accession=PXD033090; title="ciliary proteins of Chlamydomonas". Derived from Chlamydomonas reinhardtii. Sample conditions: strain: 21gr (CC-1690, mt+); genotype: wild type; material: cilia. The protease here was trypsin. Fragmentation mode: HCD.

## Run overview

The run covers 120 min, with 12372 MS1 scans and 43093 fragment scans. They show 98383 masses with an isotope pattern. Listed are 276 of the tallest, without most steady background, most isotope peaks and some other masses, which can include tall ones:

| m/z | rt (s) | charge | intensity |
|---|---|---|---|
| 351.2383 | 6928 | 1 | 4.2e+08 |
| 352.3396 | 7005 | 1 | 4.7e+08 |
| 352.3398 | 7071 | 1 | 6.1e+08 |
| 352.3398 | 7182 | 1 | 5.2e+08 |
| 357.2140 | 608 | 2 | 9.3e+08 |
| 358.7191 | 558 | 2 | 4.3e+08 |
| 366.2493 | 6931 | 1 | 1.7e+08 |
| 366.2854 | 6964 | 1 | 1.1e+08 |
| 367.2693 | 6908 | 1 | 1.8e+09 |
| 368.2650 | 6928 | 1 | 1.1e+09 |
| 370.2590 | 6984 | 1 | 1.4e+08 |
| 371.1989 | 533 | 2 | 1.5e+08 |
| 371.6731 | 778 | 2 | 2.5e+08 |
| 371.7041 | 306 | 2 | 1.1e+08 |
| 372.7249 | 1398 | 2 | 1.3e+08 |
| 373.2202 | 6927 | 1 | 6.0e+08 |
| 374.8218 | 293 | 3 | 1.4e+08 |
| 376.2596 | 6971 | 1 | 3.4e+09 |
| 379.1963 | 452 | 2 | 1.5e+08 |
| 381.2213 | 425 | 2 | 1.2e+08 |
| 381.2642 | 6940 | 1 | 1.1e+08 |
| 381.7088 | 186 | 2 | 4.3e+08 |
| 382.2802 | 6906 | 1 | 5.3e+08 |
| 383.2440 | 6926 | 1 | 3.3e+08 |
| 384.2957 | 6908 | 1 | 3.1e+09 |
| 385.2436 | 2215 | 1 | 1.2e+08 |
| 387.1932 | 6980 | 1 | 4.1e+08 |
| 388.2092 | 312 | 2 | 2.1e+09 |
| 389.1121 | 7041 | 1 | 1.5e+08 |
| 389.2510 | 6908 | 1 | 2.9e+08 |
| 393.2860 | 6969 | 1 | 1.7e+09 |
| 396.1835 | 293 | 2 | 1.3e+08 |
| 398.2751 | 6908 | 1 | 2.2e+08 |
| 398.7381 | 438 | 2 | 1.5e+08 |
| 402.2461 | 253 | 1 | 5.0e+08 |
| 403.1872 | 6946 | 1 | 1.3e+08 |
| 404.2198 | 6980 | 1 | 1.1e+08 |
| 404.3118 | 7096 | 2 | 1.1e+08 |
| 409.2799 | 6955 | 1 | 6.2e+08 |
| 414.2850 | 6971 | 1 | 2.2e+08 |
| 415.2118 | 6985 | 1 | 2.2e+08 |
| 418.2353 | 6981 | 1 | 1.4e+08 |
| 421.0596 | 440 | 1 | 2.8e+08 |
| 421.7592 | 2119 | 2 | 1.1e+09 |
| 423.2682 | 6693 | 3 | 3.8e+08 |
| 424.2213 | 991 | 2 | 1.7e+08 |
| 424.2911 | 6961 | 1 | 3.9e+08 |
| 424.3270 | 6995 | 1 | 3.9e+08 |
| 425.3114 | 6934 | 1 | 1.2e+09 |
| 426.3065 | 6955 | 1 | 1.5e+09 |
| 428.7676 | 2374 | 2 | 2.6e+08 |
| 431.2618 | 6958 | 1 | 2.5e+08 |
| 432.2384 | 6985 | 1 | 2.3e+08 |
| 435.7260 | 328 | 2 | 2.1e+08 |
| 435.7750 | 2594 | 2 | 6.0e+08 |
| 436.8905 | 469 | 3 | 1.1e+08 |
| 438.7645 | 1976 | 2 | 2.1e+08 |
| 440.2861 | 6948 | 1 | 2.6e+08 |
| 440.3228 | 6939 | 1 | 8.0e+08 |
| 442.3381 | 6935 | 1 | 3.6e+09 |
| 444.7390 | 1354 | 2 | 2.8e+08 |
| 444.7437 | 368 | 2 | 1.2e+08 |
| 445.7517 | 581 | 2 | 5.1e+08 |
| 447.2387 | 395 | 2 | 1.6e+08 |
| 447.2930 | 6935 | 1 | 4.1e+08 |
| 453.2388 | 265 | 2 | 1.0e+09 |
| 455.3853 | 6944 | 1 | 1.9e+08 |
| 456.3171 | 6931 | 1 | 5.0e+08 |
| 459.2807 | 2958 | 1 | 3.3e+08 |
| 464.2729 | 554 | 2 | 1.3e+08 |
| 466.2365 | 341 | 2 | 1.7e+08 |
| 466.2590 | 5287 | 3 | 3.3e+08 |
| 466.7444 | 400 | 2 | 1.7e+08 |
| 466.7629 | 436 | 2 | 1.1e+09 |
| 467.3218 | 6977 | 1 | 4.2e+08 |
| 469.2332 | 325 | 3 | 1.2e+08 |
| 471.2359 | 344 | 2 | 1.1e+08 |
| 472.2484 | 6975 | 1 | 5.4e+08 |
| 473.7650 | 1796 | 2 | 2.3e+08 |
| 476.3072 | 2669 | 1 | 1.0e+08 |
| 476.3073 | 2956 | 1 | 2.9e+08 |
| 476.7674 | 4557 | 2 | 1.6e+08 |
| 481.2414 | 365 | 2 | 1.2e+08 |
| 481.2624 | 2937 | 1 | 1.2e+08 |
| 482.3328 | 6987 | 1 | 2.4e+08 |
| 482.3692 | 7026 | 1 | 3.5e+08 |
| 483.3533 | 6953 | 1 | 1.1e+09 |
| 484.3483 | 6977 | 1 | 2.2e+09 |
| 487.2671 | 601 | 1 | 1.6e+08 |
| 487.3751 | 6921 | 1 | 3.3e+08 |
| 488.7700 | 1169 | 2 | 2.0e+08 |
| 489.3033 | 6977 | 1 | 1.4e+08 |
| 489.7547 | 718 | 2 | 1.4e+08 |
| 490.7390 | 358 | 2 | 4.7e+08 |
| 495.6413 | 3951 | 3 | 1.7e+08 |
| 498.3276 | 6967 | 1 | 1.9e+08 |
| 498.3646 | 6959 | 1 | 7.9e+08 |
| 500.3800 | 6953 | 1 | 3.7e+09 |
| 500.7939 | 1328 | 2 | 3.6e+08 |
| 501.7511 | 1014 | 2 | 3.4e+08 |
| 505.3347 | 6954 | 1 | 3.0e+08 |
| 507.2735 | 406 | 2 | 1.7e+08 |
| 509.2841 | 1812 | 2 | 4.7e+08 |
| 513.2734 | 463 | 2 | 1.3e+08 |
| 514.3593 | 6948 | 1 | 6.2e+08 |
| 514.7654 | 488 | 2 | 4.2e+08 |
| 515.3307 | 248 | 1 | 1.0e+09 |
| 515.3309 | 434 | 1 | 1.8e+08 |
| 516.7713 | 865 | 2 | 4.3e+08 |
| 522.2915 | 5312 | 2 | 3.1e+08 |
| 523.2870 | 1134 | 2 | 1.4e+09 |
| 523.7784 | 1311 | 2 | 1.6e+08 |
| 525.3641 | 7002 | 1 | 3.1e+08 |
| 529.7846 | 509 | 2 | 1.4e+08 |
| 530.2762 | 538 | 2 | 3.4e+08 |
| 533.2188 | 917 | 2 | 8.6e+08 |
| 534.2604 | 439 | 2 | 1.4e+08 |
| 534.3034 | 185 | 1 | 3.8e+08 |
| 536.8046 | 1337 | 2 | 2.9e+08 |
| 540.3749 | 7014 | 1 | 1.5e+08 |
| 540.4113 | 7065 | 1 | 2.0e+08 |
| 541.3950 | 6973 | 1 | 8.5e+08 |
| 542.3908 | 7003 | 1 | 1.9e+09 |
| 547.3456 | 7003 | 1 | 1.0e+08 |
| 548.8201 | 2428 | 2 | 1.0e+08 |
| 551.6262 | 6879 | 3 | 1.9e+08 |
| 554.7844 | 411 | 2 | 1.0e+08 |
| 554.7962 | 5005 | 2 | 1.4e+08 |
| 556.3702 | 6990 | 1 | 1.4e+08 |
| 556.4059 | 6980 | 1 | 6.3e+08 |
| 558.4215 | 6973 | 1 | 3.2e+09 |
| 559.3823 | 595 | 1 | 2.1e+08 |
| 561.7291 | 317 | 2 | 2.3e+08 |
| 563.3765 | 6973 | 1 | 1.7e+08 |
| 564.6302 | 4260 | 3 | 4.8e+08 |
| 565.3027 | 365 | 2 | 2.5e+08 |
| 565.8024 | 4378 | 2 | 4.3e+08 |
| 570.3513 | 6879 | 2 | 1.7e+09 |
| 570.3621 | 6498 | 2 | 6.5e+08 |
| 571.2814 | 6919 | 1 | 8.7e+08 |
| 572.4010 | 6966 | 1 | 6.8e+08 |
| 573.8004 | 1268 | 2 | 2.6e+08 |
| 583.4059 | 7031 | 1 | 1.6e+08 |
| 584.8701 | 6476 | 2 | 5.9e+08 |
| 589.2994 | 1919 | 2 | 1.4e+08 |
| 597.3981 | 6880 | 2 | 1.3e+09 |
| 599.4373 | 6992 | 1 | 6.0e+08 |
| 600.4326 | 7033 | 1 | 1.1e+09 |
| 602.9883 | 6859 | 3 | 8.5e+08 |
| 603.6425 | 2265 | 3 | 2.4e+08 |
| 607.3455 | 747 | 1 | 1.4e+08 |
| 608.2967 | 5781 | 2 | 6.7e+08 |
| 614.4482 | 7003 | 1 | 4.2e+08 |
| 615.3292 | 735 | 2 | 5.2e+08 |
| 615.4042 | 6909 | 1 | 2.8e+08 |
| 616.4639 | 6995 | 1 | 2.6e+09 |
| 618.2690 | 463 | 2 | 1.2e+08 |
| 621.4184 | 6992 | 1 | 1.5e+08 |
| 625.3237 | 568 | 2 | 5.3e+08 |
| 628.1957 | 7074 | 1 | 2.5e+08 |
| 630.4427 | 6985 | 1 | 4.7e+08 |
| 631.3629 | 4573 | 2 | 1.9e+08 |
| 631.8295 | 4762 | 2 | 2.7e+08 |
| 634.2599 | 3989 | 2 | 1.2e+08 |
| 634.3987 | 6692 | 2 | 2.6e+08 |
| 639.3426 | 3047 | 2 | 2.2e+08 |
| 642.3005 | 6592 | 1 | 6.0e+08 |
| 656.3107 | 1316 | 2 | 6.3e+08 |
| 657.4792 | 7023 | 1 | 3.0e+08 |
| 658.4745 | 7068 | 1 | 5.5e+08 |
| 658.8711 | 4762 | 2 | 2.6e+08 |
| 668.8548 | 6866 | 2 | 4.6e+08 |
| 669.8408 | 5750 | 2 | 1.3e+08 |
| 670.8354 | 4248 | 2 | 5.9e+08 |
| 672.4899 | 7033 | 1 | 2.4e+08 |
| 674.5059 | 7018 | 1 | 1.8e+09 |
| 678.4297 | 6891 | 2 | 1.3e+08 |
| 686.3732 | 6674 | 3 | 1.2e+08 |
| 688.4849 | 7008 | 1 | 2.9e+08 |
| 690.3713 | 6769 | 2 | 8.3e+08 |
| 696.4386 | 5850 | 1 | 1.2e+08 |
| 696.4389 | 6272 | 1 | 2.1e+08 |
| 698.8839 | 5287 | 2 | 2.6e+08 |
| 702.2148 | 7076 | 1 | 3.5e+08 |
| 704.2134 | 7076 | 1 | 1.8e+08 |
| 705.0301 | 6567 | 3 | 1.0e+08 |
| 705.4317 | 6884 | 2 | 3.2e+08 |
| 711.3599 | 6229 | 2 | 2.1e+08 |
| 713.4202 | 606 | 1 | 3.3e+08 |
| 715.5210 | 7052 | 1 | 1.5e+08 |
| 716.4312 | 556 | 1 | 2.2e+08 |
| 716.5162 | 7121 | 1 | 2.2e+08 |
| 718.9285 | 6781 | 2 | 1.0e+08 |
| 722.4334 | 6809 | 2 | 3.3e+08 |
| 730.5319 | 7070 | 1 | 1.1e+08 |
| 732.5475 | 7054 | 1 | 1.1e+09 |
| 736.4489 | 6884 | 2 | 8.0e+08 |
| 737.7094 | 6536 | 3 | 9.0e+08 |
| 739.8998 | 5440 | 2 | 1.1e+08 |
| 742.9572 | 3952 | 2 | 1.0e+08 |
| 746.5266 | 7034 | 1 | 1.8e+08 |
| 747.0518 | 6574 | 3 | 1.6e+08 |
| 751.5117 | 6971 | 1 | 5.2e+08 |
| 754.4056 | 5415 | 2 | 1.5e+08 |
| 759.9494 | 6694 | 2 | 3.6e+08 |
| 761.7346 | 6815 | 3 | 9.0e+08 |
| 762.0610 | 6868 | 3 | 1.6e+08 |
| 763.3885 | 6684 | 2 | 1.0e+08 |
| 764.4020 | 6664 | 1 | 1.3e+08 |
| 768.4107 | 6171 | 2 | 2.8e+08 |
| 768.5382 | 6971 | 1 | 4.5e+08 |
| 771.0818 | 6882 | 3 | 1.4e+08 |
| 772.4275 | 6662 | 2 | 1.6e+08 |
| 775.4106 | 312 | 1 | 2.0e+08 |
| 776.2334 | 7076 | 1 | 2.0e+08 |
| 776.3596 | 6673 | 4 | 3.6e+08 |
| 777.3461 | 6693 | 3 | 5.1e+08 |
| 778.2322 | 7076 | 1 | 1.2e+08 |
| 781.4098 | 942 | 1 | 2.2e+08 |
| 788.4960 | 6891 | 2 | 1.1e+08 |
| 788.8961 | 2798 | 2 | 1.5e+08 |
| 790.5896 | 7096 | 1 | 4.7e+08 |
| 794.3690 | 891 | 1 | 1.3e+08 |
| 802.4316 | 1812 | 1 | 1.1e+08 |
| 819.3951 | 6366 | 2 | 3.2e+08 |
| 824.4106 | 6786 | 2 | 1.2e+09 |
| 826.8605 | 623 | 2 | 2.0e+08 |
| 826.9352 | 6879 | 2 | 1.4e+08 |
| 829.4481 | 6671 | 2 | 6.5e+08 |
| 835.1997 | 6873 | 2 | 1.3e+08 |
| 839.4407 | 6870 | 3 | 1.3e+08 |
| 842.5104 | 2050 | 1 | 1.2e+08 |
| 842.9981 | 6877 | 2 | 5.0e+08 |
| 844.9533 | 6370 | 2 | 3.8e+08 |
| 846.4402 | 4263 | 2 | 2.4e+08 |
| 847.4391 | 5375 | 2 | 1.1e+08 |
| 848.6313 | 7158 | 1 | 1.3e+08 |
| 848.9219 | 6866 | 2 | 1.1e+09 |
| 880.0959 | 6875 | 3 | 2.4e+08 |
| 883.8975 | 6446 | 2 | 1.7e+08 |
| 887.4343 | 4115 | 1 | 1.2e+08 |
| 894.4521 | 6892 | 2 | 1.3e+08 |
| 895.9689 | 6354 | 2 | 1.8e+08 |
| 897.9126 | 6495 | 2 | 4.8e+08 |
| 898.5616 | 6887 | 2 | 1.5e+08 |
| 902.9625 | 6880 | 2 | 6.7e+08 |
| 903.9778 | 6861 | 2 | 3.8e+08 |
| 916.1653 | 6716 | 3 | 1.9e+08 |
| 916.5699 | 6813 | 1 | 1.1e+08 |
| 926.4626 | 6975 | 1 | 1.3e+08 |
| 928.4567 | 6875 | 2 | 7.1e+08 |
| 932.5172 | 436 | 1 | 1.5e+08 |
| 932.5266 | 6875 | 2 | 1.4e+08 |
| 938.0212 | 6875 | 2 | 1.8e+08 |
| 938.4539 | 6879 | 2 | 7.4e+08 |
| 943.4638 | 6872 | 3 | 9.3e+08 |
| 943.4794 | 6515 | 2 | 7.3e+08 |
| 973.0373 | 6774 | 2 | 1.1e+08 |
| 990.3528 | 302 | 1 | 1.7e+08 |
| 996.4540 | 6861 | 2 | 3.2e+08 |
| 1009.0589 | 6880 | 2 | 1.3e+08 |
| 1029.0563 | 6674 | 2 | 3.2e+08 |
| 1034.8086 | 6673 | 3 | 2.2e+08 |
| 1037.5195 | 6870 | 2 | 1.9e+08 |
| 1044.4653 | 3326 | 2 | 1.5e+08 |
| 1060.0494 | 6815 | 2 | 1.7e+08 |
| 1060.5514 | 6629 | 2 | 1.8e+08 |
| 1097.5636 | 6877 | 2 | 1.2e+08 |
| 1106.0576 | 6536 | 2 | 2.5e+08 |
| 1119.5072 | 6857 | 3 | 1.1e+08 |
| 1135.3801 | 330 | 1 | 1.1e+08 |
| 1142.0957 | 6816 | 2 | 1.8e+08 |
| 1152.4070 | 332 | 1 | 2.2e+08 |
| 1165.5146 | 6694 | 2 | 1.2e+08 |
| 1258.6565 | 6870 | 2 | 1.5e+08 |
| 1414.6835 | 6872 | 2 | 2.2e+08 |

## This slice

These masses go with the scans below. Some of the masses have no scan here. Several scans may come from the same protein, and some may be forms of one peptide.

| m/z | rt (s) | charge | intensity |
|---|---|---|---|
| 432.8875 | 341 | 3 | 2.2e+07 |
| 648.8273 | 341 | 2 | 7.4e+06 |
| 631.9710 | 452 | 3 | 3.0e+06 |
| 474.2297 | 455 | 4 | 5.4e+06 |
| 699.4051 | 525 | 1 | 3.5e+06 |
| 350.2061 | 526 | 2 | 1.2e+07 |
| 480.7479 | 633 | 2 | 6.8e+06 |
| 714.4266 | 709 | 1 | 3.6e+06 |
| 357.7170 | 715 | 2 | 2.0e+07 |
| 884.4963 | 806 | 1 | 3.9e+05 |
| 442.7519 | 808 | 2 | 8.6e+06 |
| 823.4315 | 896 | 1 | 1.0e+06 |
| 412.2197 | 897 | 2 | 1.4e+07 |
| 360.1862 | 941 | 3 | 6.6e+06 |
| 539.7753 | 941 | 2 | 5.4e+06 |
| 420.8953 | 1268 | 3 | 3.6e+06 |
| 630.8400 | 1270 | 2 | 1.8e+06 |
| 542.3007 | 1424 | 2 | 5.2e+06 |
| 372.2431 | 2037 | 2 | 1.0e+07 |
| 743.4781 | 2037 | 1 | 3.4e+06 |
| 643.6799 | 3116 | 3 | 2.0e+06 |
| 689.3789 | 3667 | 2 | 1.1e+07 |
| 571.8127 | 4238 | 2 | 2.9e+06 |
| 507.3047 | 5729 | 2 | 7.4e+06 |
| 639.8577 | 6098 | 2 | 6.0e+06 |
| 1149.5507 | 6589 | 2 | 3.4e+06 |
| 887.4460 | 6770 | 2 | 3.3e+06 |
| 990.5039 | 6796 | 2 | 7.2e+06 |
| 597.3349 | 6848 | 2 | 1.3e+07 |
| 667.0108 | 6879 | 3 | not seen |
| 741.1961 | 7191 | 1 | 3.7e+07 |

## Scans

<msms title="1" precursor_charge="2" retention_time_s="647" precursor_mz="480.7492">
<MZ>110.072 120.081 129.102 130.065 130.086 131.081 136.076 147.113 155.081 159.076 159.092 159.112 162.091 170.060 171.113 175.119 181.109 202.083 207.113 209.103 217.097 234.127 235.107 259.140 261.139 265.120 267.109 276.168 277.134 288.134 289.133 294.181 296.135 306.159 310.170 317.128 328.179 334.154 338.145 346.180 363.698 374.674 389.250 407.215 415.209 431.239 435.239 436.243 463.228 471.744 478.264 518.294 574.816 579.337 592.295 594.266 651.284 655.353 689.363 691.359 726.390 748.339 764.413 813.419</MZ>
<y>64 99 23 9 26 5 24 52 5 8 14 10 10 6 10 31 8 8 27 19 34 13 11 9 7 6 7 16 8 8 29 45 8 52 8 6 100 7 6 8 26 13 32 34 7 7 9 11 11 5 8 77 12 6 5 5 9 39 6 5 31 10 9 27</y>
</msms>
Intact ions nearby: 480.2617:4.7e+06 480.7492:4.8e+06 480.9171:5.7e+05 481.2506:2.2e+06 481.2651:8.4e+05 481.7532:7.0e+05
Suggested sequence: FSAHEITR - 99%
Assignments:
- y5^2, 328.179
- imm(F), 120.081
- y4, 518.294
- imm(H), 110.072
- y5, 655.353
- y7^2, 407.215
- b2-H2O, 217.097
- y3, 389.250
- y1, 175.119
- y6, 726.390
- a2, 207.113
- y7, 813.419
- y6^2, 363.698
- internal AH, 209.103
- y2, 276.168
- b2, 235.107
- y2-NH3, 259.140
- internal AH-CO, 181.109
- internal SAH, 296.135
- b3-H2O, 288.134
- internal SA, 159.076
- internal HE, 267.109
- internal AHE, 338.145
- internal SA-CO, 131.081
- prec-H2O^2, 471.744

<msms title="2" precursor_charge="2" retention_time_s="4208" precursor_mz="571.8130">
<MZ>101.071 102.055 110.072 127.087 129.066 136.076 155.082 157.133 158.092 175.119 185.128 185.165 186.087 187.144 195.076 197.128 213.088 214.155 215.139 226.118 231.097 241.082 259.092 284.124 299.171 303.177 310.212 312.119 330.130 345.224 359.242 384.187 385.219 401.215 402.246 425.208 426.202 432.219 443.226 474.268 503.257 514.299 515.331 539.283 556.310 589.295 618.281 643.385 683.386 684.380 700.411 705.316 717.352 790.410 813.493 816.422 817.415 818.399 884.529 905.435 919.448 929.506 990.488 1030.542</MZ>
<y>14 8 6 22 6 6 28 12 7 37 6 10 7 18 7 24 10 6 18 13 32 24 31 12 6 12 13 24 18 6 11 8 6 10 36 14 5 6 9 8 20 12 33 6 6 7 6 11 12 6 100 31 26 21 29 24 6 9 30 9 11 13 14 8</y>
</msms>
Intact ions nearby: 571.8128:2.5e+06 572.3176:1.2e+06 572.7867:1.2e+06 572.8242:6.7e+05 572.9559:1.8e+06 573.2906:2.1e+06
Suggested sequence: EEALGQLGGLR - 99%
Assignments:
- y7, 700.411
- y1, 175.119
- y4, 402.246
- y5, 515.331
- a2, 231.097
- b2, 259.092
- y9, 884.529
- y8, 813.493
- b2-H2O, 241.082
- b3-H2O, 312.119
- b3, 330.130
- imm(Q), 101.071
- b4-H2O, 425.208
- internal AL-CO, 157.133
- y7-NH3, 683.386
- y6, 643.385
- a1, 102.055
- y1-NH3, 158.092
- internal GQ, 186.087
- y3, 345.224
- y4-NH3, 385.219
- internal LGQ, 299.171
- internal AL, 185.128

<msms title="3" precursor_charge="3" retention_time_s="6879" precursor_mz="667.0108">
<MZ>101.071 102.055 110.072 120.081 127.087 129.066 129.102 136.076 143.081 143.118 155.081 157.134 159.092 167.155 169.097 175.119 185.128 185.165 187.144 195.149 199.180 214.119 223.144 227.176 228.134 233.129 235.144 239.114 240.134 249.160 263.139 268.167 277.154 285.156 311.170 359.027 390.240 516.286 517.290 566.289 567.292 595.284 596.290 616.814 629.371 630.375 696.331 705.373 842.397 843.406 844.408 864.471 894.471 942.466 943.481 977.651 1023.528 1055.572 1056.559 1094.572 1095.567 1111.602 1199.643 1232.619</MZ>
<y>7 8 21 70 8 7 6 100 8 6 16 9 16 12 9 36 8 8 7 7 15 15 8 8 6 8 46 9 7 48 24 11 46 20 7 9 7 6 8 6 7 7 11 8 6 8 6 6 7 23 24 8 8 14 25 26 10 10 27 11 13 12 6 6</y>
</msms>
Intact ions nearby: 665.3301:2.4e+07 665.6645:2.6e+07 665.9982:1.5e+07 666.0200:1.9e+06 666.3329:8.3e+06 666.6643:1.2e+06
Suggested sequence: YIAAYDLSEGPLC[Carbamidomethyl]TVLGR at M+1 - 30% or AAAATAAEAAAGGAGGGASRRQR - 15% or something else - 55%
Assignments for the leading candidate:
- imm(Y), 136.076
- a2, 249.160
- b2, 277.154
- y1, 175.119
- internal GPL, 268.167
- imm(E), 102.055
- y6, 705.373

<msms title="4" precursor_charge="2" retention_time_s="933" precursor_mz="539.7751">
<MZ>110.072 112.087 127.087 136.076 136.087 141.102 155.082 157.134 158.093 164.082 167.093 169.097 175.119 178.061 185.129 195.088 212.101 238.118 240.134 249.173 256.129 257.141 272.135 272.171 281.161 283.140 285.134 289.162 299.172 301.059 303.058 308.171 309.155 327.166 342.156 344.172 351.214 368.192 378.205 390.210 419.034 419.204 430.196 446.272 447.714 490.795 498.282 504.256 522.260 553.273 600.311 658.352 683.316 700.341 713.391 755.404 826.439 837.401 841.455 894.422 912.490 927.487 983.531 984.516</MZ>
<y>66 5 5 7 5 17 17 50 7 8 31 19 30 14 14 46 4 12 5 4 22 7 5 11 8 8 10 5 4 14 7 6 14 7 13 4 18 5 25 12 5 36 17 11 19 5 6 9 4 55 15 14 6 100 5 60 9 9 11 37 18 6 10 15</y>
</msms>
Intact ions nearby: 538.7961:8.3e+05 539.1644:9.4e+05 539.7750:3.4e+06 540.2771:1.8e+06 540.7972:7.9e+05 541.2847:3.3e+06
Suggested sequence: ALGHFYTNR - 99%
Assignments:
- y5, 700.341
- imm(H), 110.072
- y4, 553.273
- a2, 157.134
- internal GH, 195.088
- y7, 894.422
- y6^2, 419.204
- internal GH-CO, 167.093
- y1, 175.119
- y7^2, 447.714
- b2, 185.129
- internal GHF, 342.156
- y3, 390.210
- internal HF, 285.134
- y6, 837.401
- y8^2, 504.256
- y1-NH3, 158.093
- internal HF-CO, 257.141
- imm(Y), 136.076
- y5-NH3, 683.316
- internal LGH, 308.171
- y2, 289.162
- imm(R-NH3), 112.087
- y2-NH3, 272.135

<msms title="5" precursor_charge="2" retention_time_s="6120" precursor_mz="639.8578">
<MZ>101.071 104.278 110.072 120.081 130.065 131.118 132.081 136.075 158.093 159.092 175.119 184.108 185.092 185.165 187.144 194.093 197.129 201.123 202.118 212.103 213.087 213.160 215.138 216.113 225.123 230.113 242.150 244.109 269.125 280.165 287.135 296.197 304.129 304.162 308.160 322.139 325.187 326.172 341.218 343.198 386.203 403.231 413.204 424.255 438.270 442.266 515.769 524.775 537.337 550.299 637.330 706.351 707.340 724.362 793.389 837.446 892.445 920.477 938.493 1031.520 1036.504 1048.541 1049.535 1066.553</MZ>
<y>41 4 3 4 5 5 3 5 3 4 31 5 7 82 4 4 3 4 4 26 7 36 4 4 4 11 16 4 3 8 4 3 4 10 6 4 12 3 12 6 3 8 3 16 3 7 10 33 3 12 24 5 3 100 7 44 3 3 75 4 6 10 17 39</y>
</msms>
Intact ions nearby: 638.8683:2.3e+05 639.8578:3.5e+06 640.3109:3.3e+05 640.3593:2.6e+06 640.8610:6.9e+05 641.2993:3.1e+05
Suggested sequence: VLQTISSFVER - 99%
Assignments:
- y6, 724.362
- a2, 185.165
- y8, 938.493
- y7, 837.446
- imm(Q), 101.071
- y9, 1066.553
- b2, 213.160
- y9-H2O^2, 524.775
- y1, 175.119
- internal QT-H2O, 212.103
- y5, 637.330
- y9-NH3, 1049.535
- internal LQ, 242.150
- b4-H2O, 424.255
- internal LQT-H2O, 325.187
- y4, 550.299
- b3, 341.218
- internal QT, 230.113
- y9-H2O, 1048.541
- y2, 304.162
- y3, 403.231
- b4, 442.266
- internal LQT, 343.198
- y6-H2O, 706.351
- internal QT-CO, 202.118
- imm(F), 120.081
- internal IS, 201.123
- internal TI, 215.138
- internal SSF, 322.139
- y2-NH3, 287.135
- internal TI-CO, 187.144
- internal SSF-H2O, 304.129
- y8-H2O, 920.477
- internal TI-H2O, 197.129
- b5-H2O, 537.337
- y1-NH3, 158.093
- y3-NH3, 386.203
- y6-NH3, 707.340

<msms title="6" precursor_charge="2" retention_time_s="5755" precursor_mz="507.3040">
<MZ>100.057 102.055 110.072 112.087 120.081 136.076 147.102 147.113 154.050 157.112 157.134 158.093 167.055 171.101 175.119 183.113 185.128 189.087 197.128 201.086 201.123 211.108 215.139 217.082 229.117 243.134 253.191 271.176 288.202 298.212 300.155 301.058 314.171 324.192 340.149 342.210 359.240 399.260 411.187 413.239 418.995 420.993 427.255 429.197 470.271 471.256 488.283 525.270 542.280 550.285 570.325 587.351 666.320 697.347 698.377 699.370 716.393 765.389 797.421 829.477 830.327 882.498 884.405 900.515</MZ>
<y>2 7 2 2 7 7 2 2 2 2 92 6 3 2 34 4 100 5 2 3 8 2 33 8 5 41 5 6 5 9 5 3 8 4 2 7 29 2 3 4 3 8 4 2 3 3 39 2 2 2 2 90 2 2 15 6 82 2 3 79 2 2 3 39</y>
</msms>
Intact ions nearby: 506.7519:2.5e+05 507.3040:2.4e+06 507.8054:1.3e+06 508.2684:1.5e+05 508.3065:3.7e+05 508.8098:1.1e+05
Suggested sequence: LALEVEALR - 99%
Assignments:
- b2, 185.128
- a2, 157.134
- y5, 587.351
- y6, 716.393
- y7, 829.477
- internal LE, 243.134
- y4, 488.283
- y8, 900.515
- y1, 175.119
- internal LE-CO, 215.139
- y3, 359.240
- y6-H2O, 698.377
- b3, 298.212
- internal ALE, 314.171
- internal EV-CO, 201.123
- imm(E), 102.055
- y3-NH3, 342.210
- y1-NH3, 158.093
- y2-NH3, 271.176
- y6-NH3, 699.370
- internal VEA, 300.155
- y2, 288.202
- internal EV, 229.117
- b4, 427.255
- internal ALEV, 413.239
- y4-H2O, 470.271
- internal EA, 201.086
- y4-NH3, 471.256
- a4, 399.260
- y5-NH3, 570.325
- internal EV-H2O, 211.108
- y8-H2O, 882.498
- internal EVEA, 429.197
- imm(R-NH3), 112.087

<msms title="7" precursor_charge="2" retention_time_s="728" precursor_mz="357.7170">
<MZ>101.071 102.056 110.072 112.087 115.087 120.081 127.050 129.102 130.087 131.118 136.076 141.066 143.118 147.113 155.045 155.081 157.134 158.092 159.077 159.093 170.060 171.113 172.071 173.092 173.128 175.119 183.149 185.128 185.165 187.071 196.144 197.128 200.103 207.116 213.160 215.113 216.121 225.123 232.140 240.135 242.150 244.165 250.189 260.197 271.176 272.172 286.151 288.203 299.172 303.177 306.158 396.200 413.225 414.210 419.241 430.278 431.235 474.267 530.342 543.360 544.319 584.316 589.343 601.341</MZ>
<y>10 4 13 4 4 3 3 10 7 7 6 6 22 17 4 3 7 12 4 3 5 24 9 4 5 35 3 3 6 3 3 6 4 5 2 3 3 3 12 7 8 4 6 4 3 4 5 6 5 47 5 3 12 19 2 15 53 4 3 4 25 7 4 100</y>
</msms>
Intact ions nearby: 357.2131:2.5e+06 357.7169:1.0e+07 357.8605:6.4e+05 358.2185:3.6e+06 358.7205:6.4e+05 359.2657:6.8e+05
Suggested sequence: LGLQAGR - 99%
Assignments:
- y6, 601.341
- y4, 431.235
- y3, 303.177
- y1, 175.119
- y5, 544.319
- b2, 171.113
- a2, 143.118
- y4-NH3, 414.210
- y1-NH3, 158.092
- y2, 232.140
- y4-H2O, 413.225
- imm(Q), 101.071
- internal LQ, 242.150
- y6-NH3, 584.316
- y3-NH3, 286.151
- internal GLQ, 299.172
- imm(R-NH3), 112.087
- internal QA, 200.103
- y2-NH3, 215.113
- y4^2, 216.121

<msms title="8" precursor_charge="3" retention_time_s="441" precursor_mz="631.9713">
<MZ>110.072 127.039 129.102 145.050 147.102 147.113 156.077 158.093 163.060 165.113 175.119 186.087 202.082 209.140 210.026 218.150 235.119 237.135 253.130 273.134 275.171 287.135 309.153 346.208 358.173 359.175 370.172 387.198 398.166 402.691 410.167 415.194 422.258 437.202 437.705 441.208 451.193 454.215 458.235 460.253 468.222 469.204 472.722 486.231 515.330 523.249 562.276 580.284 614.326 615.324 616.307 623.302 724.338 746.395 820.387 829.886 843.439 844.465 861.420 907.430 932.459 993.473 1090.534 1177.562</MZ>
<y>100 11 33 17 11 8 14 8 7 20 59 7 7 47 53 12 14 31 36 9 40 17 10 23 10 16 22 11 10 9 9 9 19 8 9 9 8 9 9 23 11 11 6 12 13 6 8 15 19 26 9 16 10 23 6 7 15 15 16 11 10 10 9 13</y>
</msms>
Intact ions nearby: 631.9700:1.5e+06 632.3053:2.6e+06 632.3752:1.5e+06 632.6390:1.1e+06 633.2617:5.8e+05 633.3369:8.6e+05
Suggested sequence: HVANSAHSSAAN[Deamidated]GHYTLR - 90%
Assignments:
- imm(H), 110.072
- y1, 175.119
- a2, 209.140
- b2, 237.135
- y6, 746.395
- b7^2, 359.175
- y7, 861.420
- b6, 580.284
- y11, 1177.562
- y8, 932.459
- y10, 1090.534
- b8^2, 402.691
- b9-H2O^2 isotope, 437.705
- b9-H2O^2, 437.202
- y1-NH3, 158.093
- b6-H2O, 562.276
- b10-H2O^2, 472.722
- y16-H2O^2, 820.387

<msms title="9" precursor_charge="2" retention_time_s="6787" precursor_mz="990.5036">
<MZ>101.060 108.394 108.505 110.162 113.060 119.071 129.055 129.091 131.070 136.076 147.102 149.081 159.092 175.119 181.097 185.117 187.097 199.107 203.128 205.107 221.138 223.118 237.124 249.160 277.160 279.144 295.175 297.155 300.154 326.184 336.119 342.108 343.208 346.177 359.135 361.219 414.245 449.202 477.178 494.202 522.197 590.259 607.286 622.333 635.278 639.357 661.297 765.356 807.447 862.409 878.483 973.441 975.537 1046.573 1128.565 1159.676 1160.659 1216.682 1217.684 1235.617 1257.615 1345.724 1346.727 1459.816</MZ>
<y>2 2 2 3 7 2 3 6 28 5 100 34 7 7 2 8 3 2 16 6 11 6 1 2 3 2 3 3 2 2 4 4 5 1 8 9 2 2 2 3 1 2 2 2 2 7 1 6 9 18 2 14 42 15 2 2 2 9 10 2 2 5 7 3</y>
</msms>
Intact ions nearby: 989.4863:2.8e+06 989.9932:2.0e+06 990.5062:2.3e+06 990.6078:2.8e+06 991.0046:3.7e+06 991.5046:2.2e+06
Suggested sequence: WGDYLEGLAPAPAPQAPAR - 99%
Assignments:
- y10, 975.537
- y11, 1046.573
- y13 isotope, 1217.684
- y13, 1216.682
- y8, 807.447
- b3, 359.135
- y1, 175.119
- y14 isotope, 1346.727
- y6, 639.357
- imm(W), 159.092
- imm(Y), 136.076
- y14, 1345.724
- y3, 343.208
- internal GDY, 336.119
- internal APQ, 297.155
- a4, 494.202
- b5, 635.278
- internal LEG, 300.154
- y4, 414.245
- y3-NH3, 326.184
- internal GDYL, 449.202
- y6-NH3, 622.333
- a5, 607.286
- y9, 878.483
- b4, 522.197

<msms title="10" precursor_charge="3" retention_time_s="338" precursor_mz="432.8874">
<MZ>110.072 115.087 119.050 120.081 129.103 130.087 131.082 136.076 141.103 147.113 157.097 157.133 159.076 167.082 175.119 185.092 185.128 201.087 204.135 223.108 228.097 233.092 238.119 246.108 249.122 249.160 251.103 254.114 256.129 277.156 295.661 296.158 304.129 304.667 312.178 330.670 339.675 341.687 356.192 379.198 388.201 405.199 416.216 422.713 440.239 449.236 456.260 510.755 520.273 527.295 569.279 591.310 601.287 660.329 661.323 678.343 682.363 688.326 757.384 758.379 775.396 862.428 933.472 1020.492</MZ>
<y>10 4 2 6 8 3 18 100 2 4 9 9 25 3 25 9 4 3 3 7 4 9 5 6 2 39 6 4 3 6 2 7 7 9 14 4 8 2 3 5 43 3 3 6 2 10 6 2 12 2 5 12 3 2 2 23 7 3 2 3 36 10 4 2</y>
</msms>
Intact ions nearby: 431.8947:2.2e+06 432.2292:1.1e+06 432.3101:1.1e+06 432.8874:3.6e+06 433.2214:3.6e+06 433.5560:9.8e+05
Suggested sequence: IYSASPSAAHHR - 99%
Assignments:
- imm(Y), 136.076
- y7^2, 388.201
- a2, 249.160
- y7, 775.396
- internal SA, 159.076
- y1, 175.119
- y6, 678.343
- internal SA-CO, 131.082
- y2, 312.178
- y4, 520.273
- y5, 591.310
- imm(H), 110.072
- y3, 449.236
- y8, 862.428
- internal SP-CO, 157.097
- internal YS-H2O, 233.092
- internal SP, 185.092
- y6^2, 339.675
- y5^2, 296.158
- internal YS-CO, 223.108
- internal SAS, 246.108
- y8-H2O^2, 422.713
- b2, 277.156
- internal YS, 251.103
- internal ASP-H2O, 238.119
- y7-H2O^2, 379.198
- internal SAS-H2O, 228.097
- y9, 933.472
- y6-H2O^2, 330.670
- internal ASP, 256.129
- b7-H2O, 688.326
- internal SP-H2O, 167.082
- internal PSAAHH, 601.287
- y10, 1020.492
- y10^2, 510.755
- y6-H2O, 660.329
- y7-H2O, 757.384

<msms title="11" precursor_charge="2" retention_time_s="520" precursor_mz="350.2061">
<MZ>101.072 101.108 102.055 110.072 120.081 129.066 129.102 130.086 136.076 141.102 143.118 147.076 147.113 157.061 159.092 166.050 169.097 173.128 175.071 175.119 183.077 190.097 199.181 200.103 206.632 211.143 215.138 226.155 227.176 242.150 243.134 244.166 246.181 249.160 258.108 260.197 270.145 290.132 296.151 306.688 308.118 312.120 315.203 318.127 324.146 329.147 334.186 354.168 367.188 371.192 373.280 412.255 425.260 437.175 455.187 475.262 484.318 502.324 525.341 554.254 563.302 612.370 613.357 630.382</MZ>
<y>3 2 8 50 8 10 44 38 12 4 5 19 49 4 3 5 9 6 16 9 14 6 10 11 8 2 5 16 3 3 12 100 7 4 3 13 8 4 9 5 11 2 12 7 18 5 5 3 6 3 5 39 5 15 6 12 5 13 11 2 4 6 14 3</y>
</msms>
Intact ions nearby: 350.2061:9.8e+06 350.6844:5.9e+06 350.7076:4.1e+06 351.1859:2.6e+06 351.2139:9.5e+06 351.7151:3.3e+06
Suggested sequence: SSLPAPK - 99%
Assignments:
- y2, 244.166
- y1, 147.113
- y1-H2O, 129.102
- y4, 412.255
- y1-NH3, 130.086
- a2, 147.076
- y2-H2O, 226.155
- b2, 175.071
- y3, 315.203
- y5, 525.341
- internal PA, 169.097
- b3-H2O, 270.145
- y4^2, 206.632
- y6, 612.370
- y6^2, 306.688
- internal PA-CO, 141.102
- b2-H2O, 157.061
- internal LP, 211.143
- imm(K), 101.108

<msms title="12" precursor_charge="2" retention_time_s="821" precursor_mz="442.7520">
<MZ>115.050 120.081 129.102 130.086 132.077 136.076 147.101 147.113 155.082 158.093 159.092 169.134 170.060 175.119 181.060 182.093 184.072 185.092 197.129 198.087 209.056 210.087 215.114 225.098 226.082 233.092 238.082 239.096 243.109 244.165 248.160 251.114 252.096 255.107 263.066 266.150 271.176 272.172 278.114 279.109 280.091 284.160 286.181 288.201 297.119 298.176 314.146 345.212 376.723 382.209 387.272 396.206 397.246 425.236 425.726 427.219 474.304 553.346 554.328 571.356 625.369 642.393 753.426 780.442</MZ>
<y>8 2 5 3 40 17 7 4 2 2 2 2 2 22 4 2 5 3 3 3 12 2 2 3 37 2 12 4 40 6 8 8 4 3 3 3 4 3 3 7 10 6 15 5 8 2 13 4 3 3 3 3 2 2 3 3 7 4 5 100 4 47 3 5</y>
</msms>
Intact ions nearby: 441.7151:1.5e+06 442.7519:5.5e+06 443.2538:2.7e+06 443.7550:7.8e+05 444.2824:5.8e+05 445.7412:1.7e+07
Suggested sequence: NQAPSVLR - 99%
Assignments:
- y5, 571.356
- y6, 642.393
- b2, 243.109
- b2-NH3, 226.082
- y1, 175.119
- y5^2, 286.181
- b3, 314.146
- b3-NH3, 297.119
- y4, 474.304
- internal PSV, 284.160
- y5-NH3, 554.328
- y2, 288.201
- y5-H2O, 553.346
- y6-NH3, 625.369
- y2-NH3, 271.176
- y7-NH3, 753.426
- internal PS, 185.092
- internal PSV-H2O, 266.150
- y7-H2O^2, 376.723
- y3, 387.272
- b2-H2O, 225.098
- y1-NH3, 158.093
- a2, 215.114
- internal PSVL, 397.246

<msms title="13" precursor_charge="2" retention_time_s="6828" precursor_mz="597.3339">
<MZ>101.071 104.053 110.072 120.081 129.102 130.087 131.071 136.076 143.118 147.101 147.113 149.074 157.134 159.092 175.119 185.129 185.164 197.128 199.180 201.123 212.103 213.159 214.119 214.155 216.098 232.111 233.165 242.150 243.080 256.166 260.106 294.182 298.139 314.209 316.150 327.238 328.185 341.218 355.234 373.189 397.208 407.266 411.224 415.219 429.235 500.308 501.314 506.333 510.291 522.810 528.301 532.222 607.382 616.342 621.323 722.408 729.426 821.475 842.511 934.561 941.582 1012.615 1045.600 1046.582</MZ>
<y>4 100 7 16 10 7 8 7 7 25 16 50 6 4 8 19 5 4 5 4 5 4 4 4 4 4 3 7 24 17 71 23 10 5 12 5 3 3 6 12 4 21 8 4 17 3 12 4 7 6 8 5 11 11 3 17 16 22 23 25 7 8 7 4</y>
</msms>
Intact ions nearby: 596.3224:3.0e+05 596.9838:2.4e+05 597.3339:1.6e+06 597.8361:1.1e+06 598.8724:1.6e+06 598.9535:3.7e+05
Suggested sequence: MQLVDTVLFK - 99%
Assignments:
- imm(M), 104.053
- b2, 260.106
- y8, 934.561
- b2-NH3, 243.080
- y2, 294.182
- y7, 821.475
- y3, 407.266
- y6, 722.408
- internal LVDT, 429.235
- y1, 147.113
- imm(F), 120.081
- b3, 373.189
- internal VDT, 316.150
- y5, 607.382
- y1-H2O, 129.102
- internal VDT-H2O, 298.139
- y1-NH3, 130.087
- internal QL, 242.150
- y9-NH3, 1045.600
- y9-H2O^2, 522.810
- internal TVL, 314.209
- internal LV-CO, 185.164
- y4, 506.333
- internal TV, 201.123
- internal QL-CO, 214.155
- imm(Q), 101.071
- internal LV, 213.159
- internal VDTV, 415.219
- a2, 232.111
- internal LVD, 328.185
- internal QLV, 341.218

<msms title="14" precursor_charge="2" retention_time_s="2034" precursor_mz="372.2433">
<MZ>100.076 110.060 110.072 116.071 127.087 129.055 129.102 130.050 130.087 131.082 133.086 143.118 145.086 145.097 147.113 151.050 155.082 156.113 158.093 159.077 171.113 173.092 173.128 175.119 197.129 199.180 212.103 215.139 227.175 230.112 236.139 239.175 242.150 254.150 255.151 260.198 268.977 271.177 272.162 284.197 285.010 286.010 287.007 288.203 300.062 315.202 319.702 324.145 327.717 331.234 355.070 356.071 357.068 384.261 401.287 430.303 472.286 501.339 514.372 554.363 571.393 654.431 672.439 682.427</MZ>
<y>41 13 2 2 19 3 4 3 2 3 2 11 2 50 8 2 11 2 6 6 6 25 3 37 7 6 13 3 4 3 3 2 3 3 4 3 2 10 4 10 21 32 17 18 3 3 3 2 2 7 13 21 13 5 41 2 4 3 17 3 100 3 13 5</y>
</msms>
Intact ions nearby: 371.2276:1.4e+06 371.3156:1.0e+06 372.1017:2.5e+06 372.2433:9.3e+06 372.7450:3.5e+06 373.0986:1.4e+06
Suggested sequence: ATGLLLR - 99%
Assignments:
- y5, 571.393
- a2, 145.097
- y3, 401.287
- y1, 175.119
- b2, 173.092
- y2, 288.203
- y4, 514.372
- y6, 672.439
- b3-H2O, 212.103
- b2-H2O, 155.082
- internal GL-CO, 143.118
- y2-NH3, 271.177
- internal GLL, 284.197
- internal GL, 171.113
- internal LL-CO, 199.180
- internal TG, 159.077
- y1-NH3, 158.093
- y3-NH3, 384.261
- internal LL, 227.175
- internal TGL, 272.162
- internal TGL-H2O, 254.150
- y6-H2O, 654.431
- y5-NH3, 554.363
- internal TG-CO, 131.082
- b3, 230.112
- y6-H2O^2, 327.717

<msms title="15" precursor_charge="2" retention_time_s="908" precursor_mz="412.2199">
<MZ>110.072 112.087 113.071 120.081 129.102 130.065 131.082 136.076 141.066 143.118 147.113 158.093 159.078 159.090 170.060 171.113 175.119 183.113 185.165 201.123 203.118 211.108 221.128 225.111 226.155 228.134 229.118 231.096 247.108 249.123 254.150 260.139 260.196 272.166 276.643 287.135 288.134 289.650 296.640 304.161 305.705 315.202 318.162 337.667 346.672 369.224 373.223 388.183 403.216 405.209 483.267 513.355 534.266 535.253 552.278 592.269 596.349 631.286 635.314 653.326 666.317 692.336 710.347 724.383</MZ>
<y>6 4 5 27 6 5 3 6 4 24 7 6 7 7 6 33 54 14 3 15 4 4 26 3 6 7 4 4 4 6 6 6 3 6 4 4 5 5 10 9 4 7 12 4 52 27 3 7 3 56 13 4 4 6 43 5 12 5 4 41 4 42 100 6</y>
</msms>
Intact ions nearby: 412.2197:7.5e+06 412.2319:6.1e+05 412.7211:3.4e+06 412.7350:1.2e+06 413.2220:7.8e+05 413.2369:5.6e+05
Suggested sequence: LGTFTER - 99%
Assignments:
- y6, 710.347
- y3, 405.209
- y1, 175.119
- y6-H2O^2, 346.672
- y4, 552.278
- y6-H2O, 692.336
- y5, 653.326
- b2, 171.113
- imm(F), 120.081
- internal TF-CO, 221.128
- a2, 143.118
- y5-H2O^2, 318.162
- y2, 304.161
- y3-NH3, 388.183
- y1-NH3, 158.093
- b3-H2O, 254.150
- y4-NH3, 535.253
- internal TF, 249.123
- imm(R-NH3), 112.087
- internal TE, 231.096
- y4-H2O, 534.266
- y4^2, 276.643
- y2-NH3, 287.135
- y5-H2O, 635.314
- prec-H2O^2, 403.216

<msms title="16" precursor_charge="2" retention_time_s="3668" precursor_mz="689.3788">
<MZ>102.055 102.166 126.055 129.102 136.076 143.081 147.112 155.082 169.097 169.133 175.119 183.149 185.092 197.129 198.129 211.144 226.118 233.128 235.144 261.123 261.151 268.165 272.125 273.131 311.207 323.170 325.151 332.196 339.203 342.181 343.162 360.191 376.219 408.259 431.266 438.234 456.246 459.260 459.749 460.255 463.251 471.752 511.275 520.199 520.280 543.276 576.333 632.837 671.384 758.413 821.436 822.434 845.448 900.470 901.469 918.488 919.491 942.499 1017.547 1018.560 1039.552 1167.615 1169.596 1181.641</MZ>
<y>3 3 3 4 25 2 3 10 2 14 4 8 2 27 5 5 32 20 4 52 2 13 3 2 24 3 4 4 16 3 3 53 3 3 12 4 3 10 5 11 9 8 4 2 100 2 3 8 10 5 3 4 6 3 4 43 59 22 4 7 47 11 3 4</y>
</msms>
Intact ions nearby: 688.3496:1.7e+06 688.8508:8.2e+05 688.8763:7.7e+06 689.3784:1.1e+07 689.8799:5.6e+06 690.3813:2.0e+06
Suggested sequence: LPGAPPSSPGGALTR - 99%
Assignments:
- y11^2, 520.280
- y11, 1039.552
- internal PGA, 226.118
- a4, 311.207
- y10, 942.499
- b4, 339.203
- b3, 268.165
- y13, 1167.615
- y7, 671.384
- y10^2, 471.752
- y14^2, 632.837
- a2, 183.149
- y9, 845.448
- b2, 211.144
- y8, 758.413
- y11-H2O^2, 511.275
- y1, 175.119
- internal PSS, 272.125
- internal PGAP, 323.170
Looks chimeric with: VPYVPGSTISTQK (2+), giving y1 147.112, b2 197.129, b3 360.191, y3 376.219, b4 459.260, y4 463.251, y5 576.333, y8 821.436, y9 918.488

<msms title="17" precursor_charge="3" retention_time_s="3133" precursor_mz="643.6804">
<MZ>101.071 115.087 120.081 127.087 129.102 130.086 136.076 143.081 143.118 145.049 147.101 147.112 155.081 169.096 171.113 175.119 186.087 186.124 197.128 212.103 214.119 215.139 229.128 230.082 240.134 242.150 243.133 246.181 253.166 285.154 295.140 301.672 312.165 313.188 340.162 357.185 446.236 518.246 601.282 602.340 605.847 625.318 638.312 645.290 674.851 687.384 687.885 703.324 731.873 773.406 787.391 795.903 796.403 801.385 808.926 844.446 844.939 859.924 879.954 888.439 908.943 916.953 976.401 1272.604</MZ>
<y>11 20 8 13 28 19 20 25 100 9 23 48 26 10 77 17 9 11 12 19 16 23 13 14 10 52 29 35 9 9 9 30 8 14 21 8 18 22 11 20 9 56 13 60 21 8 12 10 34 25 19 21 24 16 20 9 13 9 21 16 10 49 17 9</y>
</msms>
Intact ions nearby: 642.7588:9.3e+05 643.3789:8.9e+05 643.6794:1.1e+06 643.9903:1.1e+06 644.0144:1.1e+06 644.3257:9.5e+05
Suggested sequence: AVAAAGDYTGRPGSAPAAVVK - 90%
Assignments:
- a2, 143.118
- b2, 171.113
- b3, 242.150
- y1, 147.112
- y2, 246.181
- y1-H2O, 129.102
- y16^2, 773.406
- y19^2, 879.954
- y17^2, 808.926
- imm(Y), 136.076
- y1-NH3, 130.086
- internal AAA, 214.119
- b4, 313.188
- y14^2 isotope, 687.885
- internal APA, 240.134
- y13^2, 605.847
- y18^2, 844.446
- y14^2, 687.384

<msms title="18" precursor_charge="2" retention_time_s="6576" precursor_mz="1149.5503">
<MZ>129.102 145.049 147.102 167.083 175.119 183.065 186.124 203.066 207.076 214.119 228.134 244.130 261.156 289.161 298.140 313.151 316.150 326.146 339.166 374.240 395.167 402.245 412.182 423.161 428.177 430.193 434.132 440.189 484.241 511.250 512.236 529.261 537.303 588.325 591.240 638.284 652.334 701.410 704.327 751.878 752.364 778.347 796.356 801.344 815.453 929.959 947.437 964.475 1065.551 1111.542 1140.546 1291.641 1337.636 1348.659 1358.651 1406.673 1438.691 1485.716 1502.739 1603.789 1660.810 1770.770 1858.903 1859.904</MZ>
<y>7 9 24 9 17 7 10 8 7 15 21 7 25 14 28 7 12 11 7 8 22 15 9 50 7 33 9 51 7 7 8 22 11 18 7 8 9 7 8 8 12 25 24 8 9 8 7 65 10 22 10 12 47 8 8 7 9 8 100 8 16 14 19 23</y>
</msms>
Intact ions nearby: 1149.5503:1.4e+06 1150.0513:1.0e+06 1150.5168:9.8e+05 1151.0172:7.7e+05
Suggested sequence: PGGGGNPTGTPGGPESYNLWLNR - 99%
Assignments:
- y13, 1502.739
- b6, 440.189
- b6-NH3, 423.161
- b10-H2O, 778.347
- b10, 796.356
- y17 isotope, 1859.904
- internal NL, 228.134
- y17, 1858.903
- y4, 588.325
- y1, 175.119
- y15, 1660.810
- y3, 402.245
- y2, 289.161
- y10, 1291.641
- b5, 326.146
- y8, 1065.551
- prec-H2O^2, 1140.546
- y6, 815.453
- y11, 1348.659
- b8, 638.284
- y13-NH3, 1485.716
- internal PESYNL, 704.327
- y13^2, 751.878
- y14, 1603.789
- y17^2, 929.959
- internal PESYN, 591.240
- internal PTGTPG, 511.250
- y5, 701.410
- internal NPT, 313.151

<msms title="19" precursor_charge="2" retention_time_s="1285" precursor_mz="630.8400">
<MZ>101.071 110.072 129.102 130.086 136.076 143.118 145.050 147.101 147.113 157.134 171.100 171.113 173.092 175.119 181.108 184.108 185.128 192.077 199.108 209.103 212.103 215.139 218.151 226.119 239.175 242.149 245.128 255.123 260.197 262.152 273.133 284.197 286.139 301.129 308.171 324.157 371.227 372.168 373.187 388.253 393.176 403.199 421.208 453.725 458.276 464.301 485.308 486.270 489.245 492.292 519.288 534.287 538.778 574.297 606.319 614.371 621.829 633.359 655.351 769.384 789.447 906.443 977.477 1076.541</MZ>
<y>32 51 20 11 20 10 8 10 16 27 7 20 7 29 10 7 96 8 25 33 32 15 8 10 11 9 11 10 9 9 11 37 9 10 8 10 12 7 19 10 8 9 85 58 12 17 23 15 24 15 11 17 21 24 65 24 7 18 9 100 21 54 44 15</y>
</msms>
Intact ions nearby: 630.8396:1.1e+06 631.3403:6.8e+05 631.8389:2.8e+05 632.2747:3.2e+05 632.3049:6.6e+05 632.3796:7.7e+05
Suggested sequence: IAVAHYSTGVSR - 99%
Assignments:
- y7, 769.384
- b2, 185.128
- y6, 606.319
- y8^2, 453.725
- y8, 906.443
- imm(H), 110.072
- y9, 977.477
- b3, 284.197
- internal AH, 209.103
- y1, 175.119
- a2, 157.134
- y11^2, 574.297
- y9^2, 489.245
- y10^2, 538.778
- internal AV, 171.113
- imm(Y), 136.076
- a5, 464.301
- b5, 492.292
- y10, 1076.541
- internal HY-CO, 273.133
- y5, 519.288
- internal AV-CO, 143.118
- internal HY, 301.129
- internal AH-CO, 181.108
- internal AVA, 242.149
- y2, 262.152
- b6, 655.351
- internal VAH, 308.171
- internal AHY, 372.168
- prec-H2O^2, 621.829

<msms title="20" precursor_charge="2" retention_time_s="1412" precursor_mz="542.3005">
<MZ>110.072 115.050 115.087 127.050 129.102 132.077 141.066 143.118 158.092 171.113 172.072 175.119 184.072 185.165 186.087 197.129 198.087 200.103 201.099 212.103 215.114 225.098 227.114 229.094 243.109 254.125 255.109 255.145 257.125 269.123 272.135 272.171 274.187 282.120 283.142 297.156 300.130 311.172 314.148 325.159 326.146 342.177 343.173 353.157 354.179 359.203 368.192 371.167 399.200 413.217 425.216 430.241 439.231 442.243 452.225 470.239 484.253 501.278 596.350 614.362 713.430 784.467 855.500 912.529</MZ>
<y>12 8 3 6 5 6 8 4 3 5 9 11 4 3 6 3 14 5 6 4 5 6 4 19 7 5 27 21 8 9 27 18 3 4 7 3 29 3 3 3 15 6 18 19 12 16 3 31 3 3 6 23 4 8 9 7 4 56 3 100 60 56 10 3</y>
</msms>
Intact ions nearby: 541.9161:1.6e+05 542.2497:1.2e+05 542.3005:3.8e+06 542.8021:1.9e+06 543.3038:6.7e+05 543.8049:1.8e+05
Suggested sequence: GGGGAAVLAASPR - 99%
Assignments:
- y6, 614.362
- y7, 713.430
- y8, 784.467
- y5, 501.278
- b6, 371.167
- b5, 300.130
- a5, 272.135
- y4, 430.241
- y2-NH3, 255.145
- b4, 229.094
- b6-H2O, 353.157
- a6, 343.173
- y2, 272.171
- y3, 359.203
- y1, 175.119
- y9, 855.500
- b3, 172.072
- b7-H2O, 452.225
- b2, 115.050
- internal GGAA, 257.125
- a7, 442.243
- internal GGGA, 243.109
- b7, 470.239
- y3-NH3, 342.177
- a4, 201.099
- internal GGA, 186.087
- internal GAA, 200.103
- internal AV, 171.113
- y5-NH3, 484.253
- b5-H2O, 282.120
- internal AV-CO, 143.118
- y4-NH3, 413.217
- y6-H2O, 596.350
- y1-NH3, 158.092
- y10, 912.529

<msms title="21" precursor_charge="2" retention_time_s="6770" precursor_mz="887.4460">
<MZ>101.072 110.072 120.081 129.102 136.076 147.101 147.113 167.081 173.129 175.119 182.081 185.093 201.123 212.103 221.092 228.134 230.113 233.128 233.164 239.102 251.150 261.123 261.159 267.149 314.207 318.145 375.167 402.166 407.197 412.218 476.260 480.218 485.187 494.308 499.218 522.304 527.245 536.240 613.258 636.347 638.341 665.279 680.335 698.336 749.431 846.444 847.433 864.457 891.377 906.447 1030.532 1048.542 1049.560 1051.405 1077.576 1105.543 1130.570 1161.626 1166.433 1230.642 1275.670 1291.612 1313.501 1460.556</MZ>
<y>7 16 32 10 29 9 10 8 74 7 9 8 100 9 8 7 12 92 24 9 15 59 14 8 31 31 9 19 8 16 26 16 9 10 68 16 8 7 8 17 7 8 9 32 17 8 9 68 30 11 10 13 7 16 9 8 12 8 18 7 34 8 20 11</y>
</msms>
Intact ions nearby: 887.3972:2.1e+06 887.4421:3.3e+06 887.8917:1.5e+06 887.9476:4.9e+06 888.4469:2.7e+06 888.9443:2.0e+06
Suggested sequence: LASLHNLDPSLNPYGY - 98%
Assignments:
- b8, 864.457
- y4, 499.218
- b12, 1275.670
- internal PYG, 318.145
- imm(Y), 136.076
- y3, 402.166
- b7, 749.431
- b6, 636.347
- internal PSLN, 412.218
- imm(H), 110.072
- b5, 522.304
- internal HNLD, 480.218
- b10, 1048.542
- a5, 494.308
- b10-H2O, 1030.532
- internal NPY, 375.167
- y1, 182.081
- b8-NH3, 847.433
- y2, 239.102
- y2-H2O, 221.092
- b11, 1161.626
- b8-H2O, 846.444
- y5, 613.258
- b12^2, 638.341

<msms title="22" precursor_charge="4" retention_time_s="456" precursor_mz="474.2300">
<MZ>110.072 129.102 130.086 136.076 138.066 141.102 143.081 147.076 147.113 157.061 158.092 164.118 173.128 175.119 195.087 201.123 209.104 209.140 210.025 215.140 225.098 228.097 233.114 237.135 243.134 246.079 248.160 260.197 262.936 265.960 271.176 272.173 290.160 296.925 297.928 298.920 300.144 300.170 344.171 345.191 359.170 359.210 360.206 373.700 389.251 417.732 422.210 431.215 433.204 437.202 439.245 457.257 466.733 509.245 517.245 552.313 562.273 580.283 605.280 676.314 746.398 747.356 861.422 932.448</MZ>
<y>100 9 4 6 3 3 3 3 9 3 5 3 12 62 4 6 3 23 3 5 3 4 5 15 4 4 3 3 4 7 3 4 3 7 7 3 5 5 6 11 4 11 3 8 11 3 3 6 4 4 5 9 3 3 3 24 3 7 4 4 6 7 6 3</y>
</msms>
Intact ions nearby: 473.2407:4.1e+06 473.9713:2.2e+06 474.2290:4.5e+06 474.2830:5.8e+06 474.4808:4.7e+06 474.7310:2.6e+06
Same neutral mass as scan 8, at another charge and at about the same time. The peaks in common include that scan's b2, b6, y1, y6 and y7.
Suggested sequence: HVANSAHSSAAN[Deamidated]GHYTLR - 99%
Assignments:
- imm(H), 110.072
- y1, 175.119
- y4, 552.313
- a2, 209.140
- b2, 237.135
- y3, 389.251
- y5^2, 345.191
- y6^2, 373.700
- b6, 580.283
- y7^2, 431.215
- y7, 861.422
- y6, 746.398
- imm(Y), 136.076
- y1-NH3, 158.092
- internal TL, 215.140
- b9-H2O^2, 437.202
- internal GH, 195.087
- b6-H2O, 562.273
- b4, 422.210
- y2-NH3, 271.176
- y8^2, 466.733
- internal HS, 225.098
- b5, 509.245
- b11^2, 517.245
- internal AA, 143.081
- b3-H2O, 290.160
- internal AH, 209.104

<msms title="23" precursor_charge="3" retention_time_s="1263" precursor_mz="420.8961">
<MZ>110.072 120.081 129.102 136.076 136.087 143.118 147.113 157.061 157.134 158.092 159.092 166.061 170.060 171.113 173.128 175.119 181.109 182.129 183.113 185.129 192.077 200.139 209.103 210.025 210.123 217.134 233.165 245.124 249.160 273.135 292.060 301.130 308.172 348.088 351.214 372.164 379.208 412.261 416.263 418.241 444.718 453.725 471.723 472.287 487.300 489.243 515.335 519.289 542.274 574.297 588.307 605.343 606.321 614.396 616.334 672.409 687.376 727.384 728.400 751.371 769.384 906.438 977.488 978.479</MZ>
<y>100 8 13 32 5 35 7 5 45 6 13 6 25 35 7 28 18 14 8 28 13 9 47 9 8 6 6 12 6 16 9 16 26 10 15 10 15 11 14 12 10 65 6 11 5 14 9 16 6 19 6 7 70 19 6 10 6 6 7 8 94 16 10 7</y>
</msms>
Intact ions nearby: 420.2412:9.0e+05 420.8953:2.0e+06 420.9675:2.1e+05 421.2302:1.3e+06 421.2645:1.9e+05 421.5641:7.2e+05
Same neutral mass as scan 19, at another charge and at about the same time. Shared peaks include scan 19's y5, y6, y7, y8, y8^2, y9, y9^2 and y11^2.
Suggested sequence: IAVAHYSTGVSR - 99%
Assignments:
- imm(H), 110.072
- y7, 769.384
- y6, 606.321
- y8^2, 453.725
- internal AH, 209.103
- a2, 157.134
- internal AV, 171.113
- internal AV-CO, 143.118
- imm(Y), 136.076
- y1, 175.119
- b2, 185.129
- internal VAH, 308.172
- y11^2, 574.297
- internal AH-CO, 181.109
- y8, 906.438
- y5, 519.289
- internal HY, 301.130
- internal HY-CO, 273.135
- internal AVAH, 379.208
- y9^2, 489.243
- y4, 418.241
- y2-NH3, 245.124
- y8-H2O^2, 444.718
- y9, 977.488
- internal AHY, 372.164
- y7-H2O, 751.371
- y1-NH3, 158.092
- y6-H2O, 588.307

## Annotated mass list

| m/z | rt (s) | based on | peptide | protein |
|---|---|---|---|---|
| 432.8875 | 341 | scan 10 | IYSASPSAAHHR | Flagellar associated protein (A0A2K3DS96) |
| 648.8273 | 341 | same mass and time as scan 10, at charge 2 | IYSASPSAAHHR | Flagellar associated protein (A0A2K3DS96) |
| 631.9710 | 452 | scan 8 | HVANSAHSSAAN[Deamidated]GHYTLR | Flagellar associated protein (A0A2K3DS96) |
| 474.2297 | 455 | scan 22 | HVANSAHSSAAN[Deamidated]GHYTLR | Flagellar associated protein (A0A2K3DS96) |
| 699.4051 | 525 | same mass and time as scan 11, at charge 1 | SSLPAPK | Flagellar associated protein (A0A2K3DS96) |
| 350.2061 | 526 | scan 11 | SSLPAPK | Flagellar associated protein (A0A2K3DS96) |
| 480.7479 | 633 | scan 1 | FSAHEITR | Flagellar associated protein (A0A2K3DS96) |
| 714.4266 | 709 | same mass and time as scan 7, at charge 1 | LGLQAGR | Flagellar associated protein (A0A2K3DS96) |
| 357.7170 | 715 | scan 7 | LGLQAGR | Flagellar associated protein (A0A2K3DS96) |
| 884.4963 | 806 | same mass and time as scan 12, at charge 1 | NQAPSVLR | Flagellar associated protein (A0A2K3DS96) |
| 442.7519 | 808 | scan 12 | NQAPSVLR | Flagellar associated protein (A0A2K3DS96) |
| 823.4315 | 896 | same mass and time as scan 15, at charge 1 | LGTFTER | Flagellar associated protein (A0A2K3DS96) |
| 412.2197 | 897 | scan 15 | LGTFTER | Flagellar associated protein (A0A2K3DS96) |
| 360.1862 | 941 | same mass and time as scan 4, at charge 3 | ALGHFYTNR | Flagellar associated protein (A0A2K3DS96) |
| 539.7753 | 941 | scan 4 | ALGHFYTNR | Flagellar associated protein (A0A2K3DS96) |
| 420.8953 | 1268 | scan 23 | IAVAHYSTGVSR | Flagellar associated protein (A0A2K3DS96) |
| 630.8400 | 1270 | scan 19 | IAVAHYSTGVSR | Flagellar associated protein (A0A2K3DS96) |
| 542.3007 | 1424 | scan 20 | GGGGAAVLAASPR | Flagellar associated protein (A0A2K3DS96) |
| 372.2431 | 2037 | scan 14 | ATGLLLR | Flagellar associated protein (A0A2K3DS96) |
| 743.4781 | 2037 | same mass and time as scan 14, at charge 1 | ATGLLLR | Flagellar associated protein (A0A2K3DS96) |
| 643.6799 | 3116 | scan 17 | AVAAAGDYTGRPGSAPAAVVK | Flagellar associated protein (A0A2K3DS96) |
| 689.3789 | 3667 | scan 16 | LPGAPPSSPGGALTR | Flagellar associated protein (A0A2K3DS96) |
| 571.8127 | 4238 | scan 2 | EEALGQLGGLR | Flagellar associated protein (A0A2K3DS96) |
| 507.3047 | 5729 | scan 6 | LALEVEALR | Flagellar associated protein (A0A2K3DS96) |
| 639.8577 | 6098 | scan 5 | VLQTISSFVER | Flagellar associated protein (A0A2K3DS96) |
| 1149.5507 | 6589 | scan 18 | PGGGGNPTGTPGGPESYNLWLNR | Flagellar associated protein (A0A2K3DS96) |
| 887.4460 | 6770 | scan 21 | LASLHNLDPSLNPYGY | Flagellar associated protein (A0A2K3DS96) |
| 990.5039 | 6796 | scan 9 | WGDYLEGLAPAPAPQAPAR | Flagellar associated protein (A0A2K3DS96) |
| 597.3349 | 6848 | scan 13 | MQLVDTVLFK | Flagellar associated protein (A0A2K3DS96) |
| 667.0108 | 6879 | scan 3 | YIAAYDLSEGPLC[Carbamidomethyl]TVLGR at M+1 (only a guess) | Flagellar associated protein (A0A2K3DS96), if the peptide is right |
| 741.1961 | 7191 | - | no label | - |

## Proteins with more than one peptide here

- Scans 1, 2, 4, 5, 6, 7, 8, 9, 10, 11, 12, 13, 14, 15, 16, 17, 18, 19, 20, 21, 22 and 23: 20 peptides of Flagellar associated protein (CHLRE_05g245701v5, A0A2K3DS96). These scans cover residues 24-33, 37-45, 52-59, 66-93, 321-327, 336-346, 394-419, 421-428, 440-446, 511-571, 575-592, 600-622, 634-642, 706-712 and 759-769 of its 1326 residues. Scan 3 may belong here too.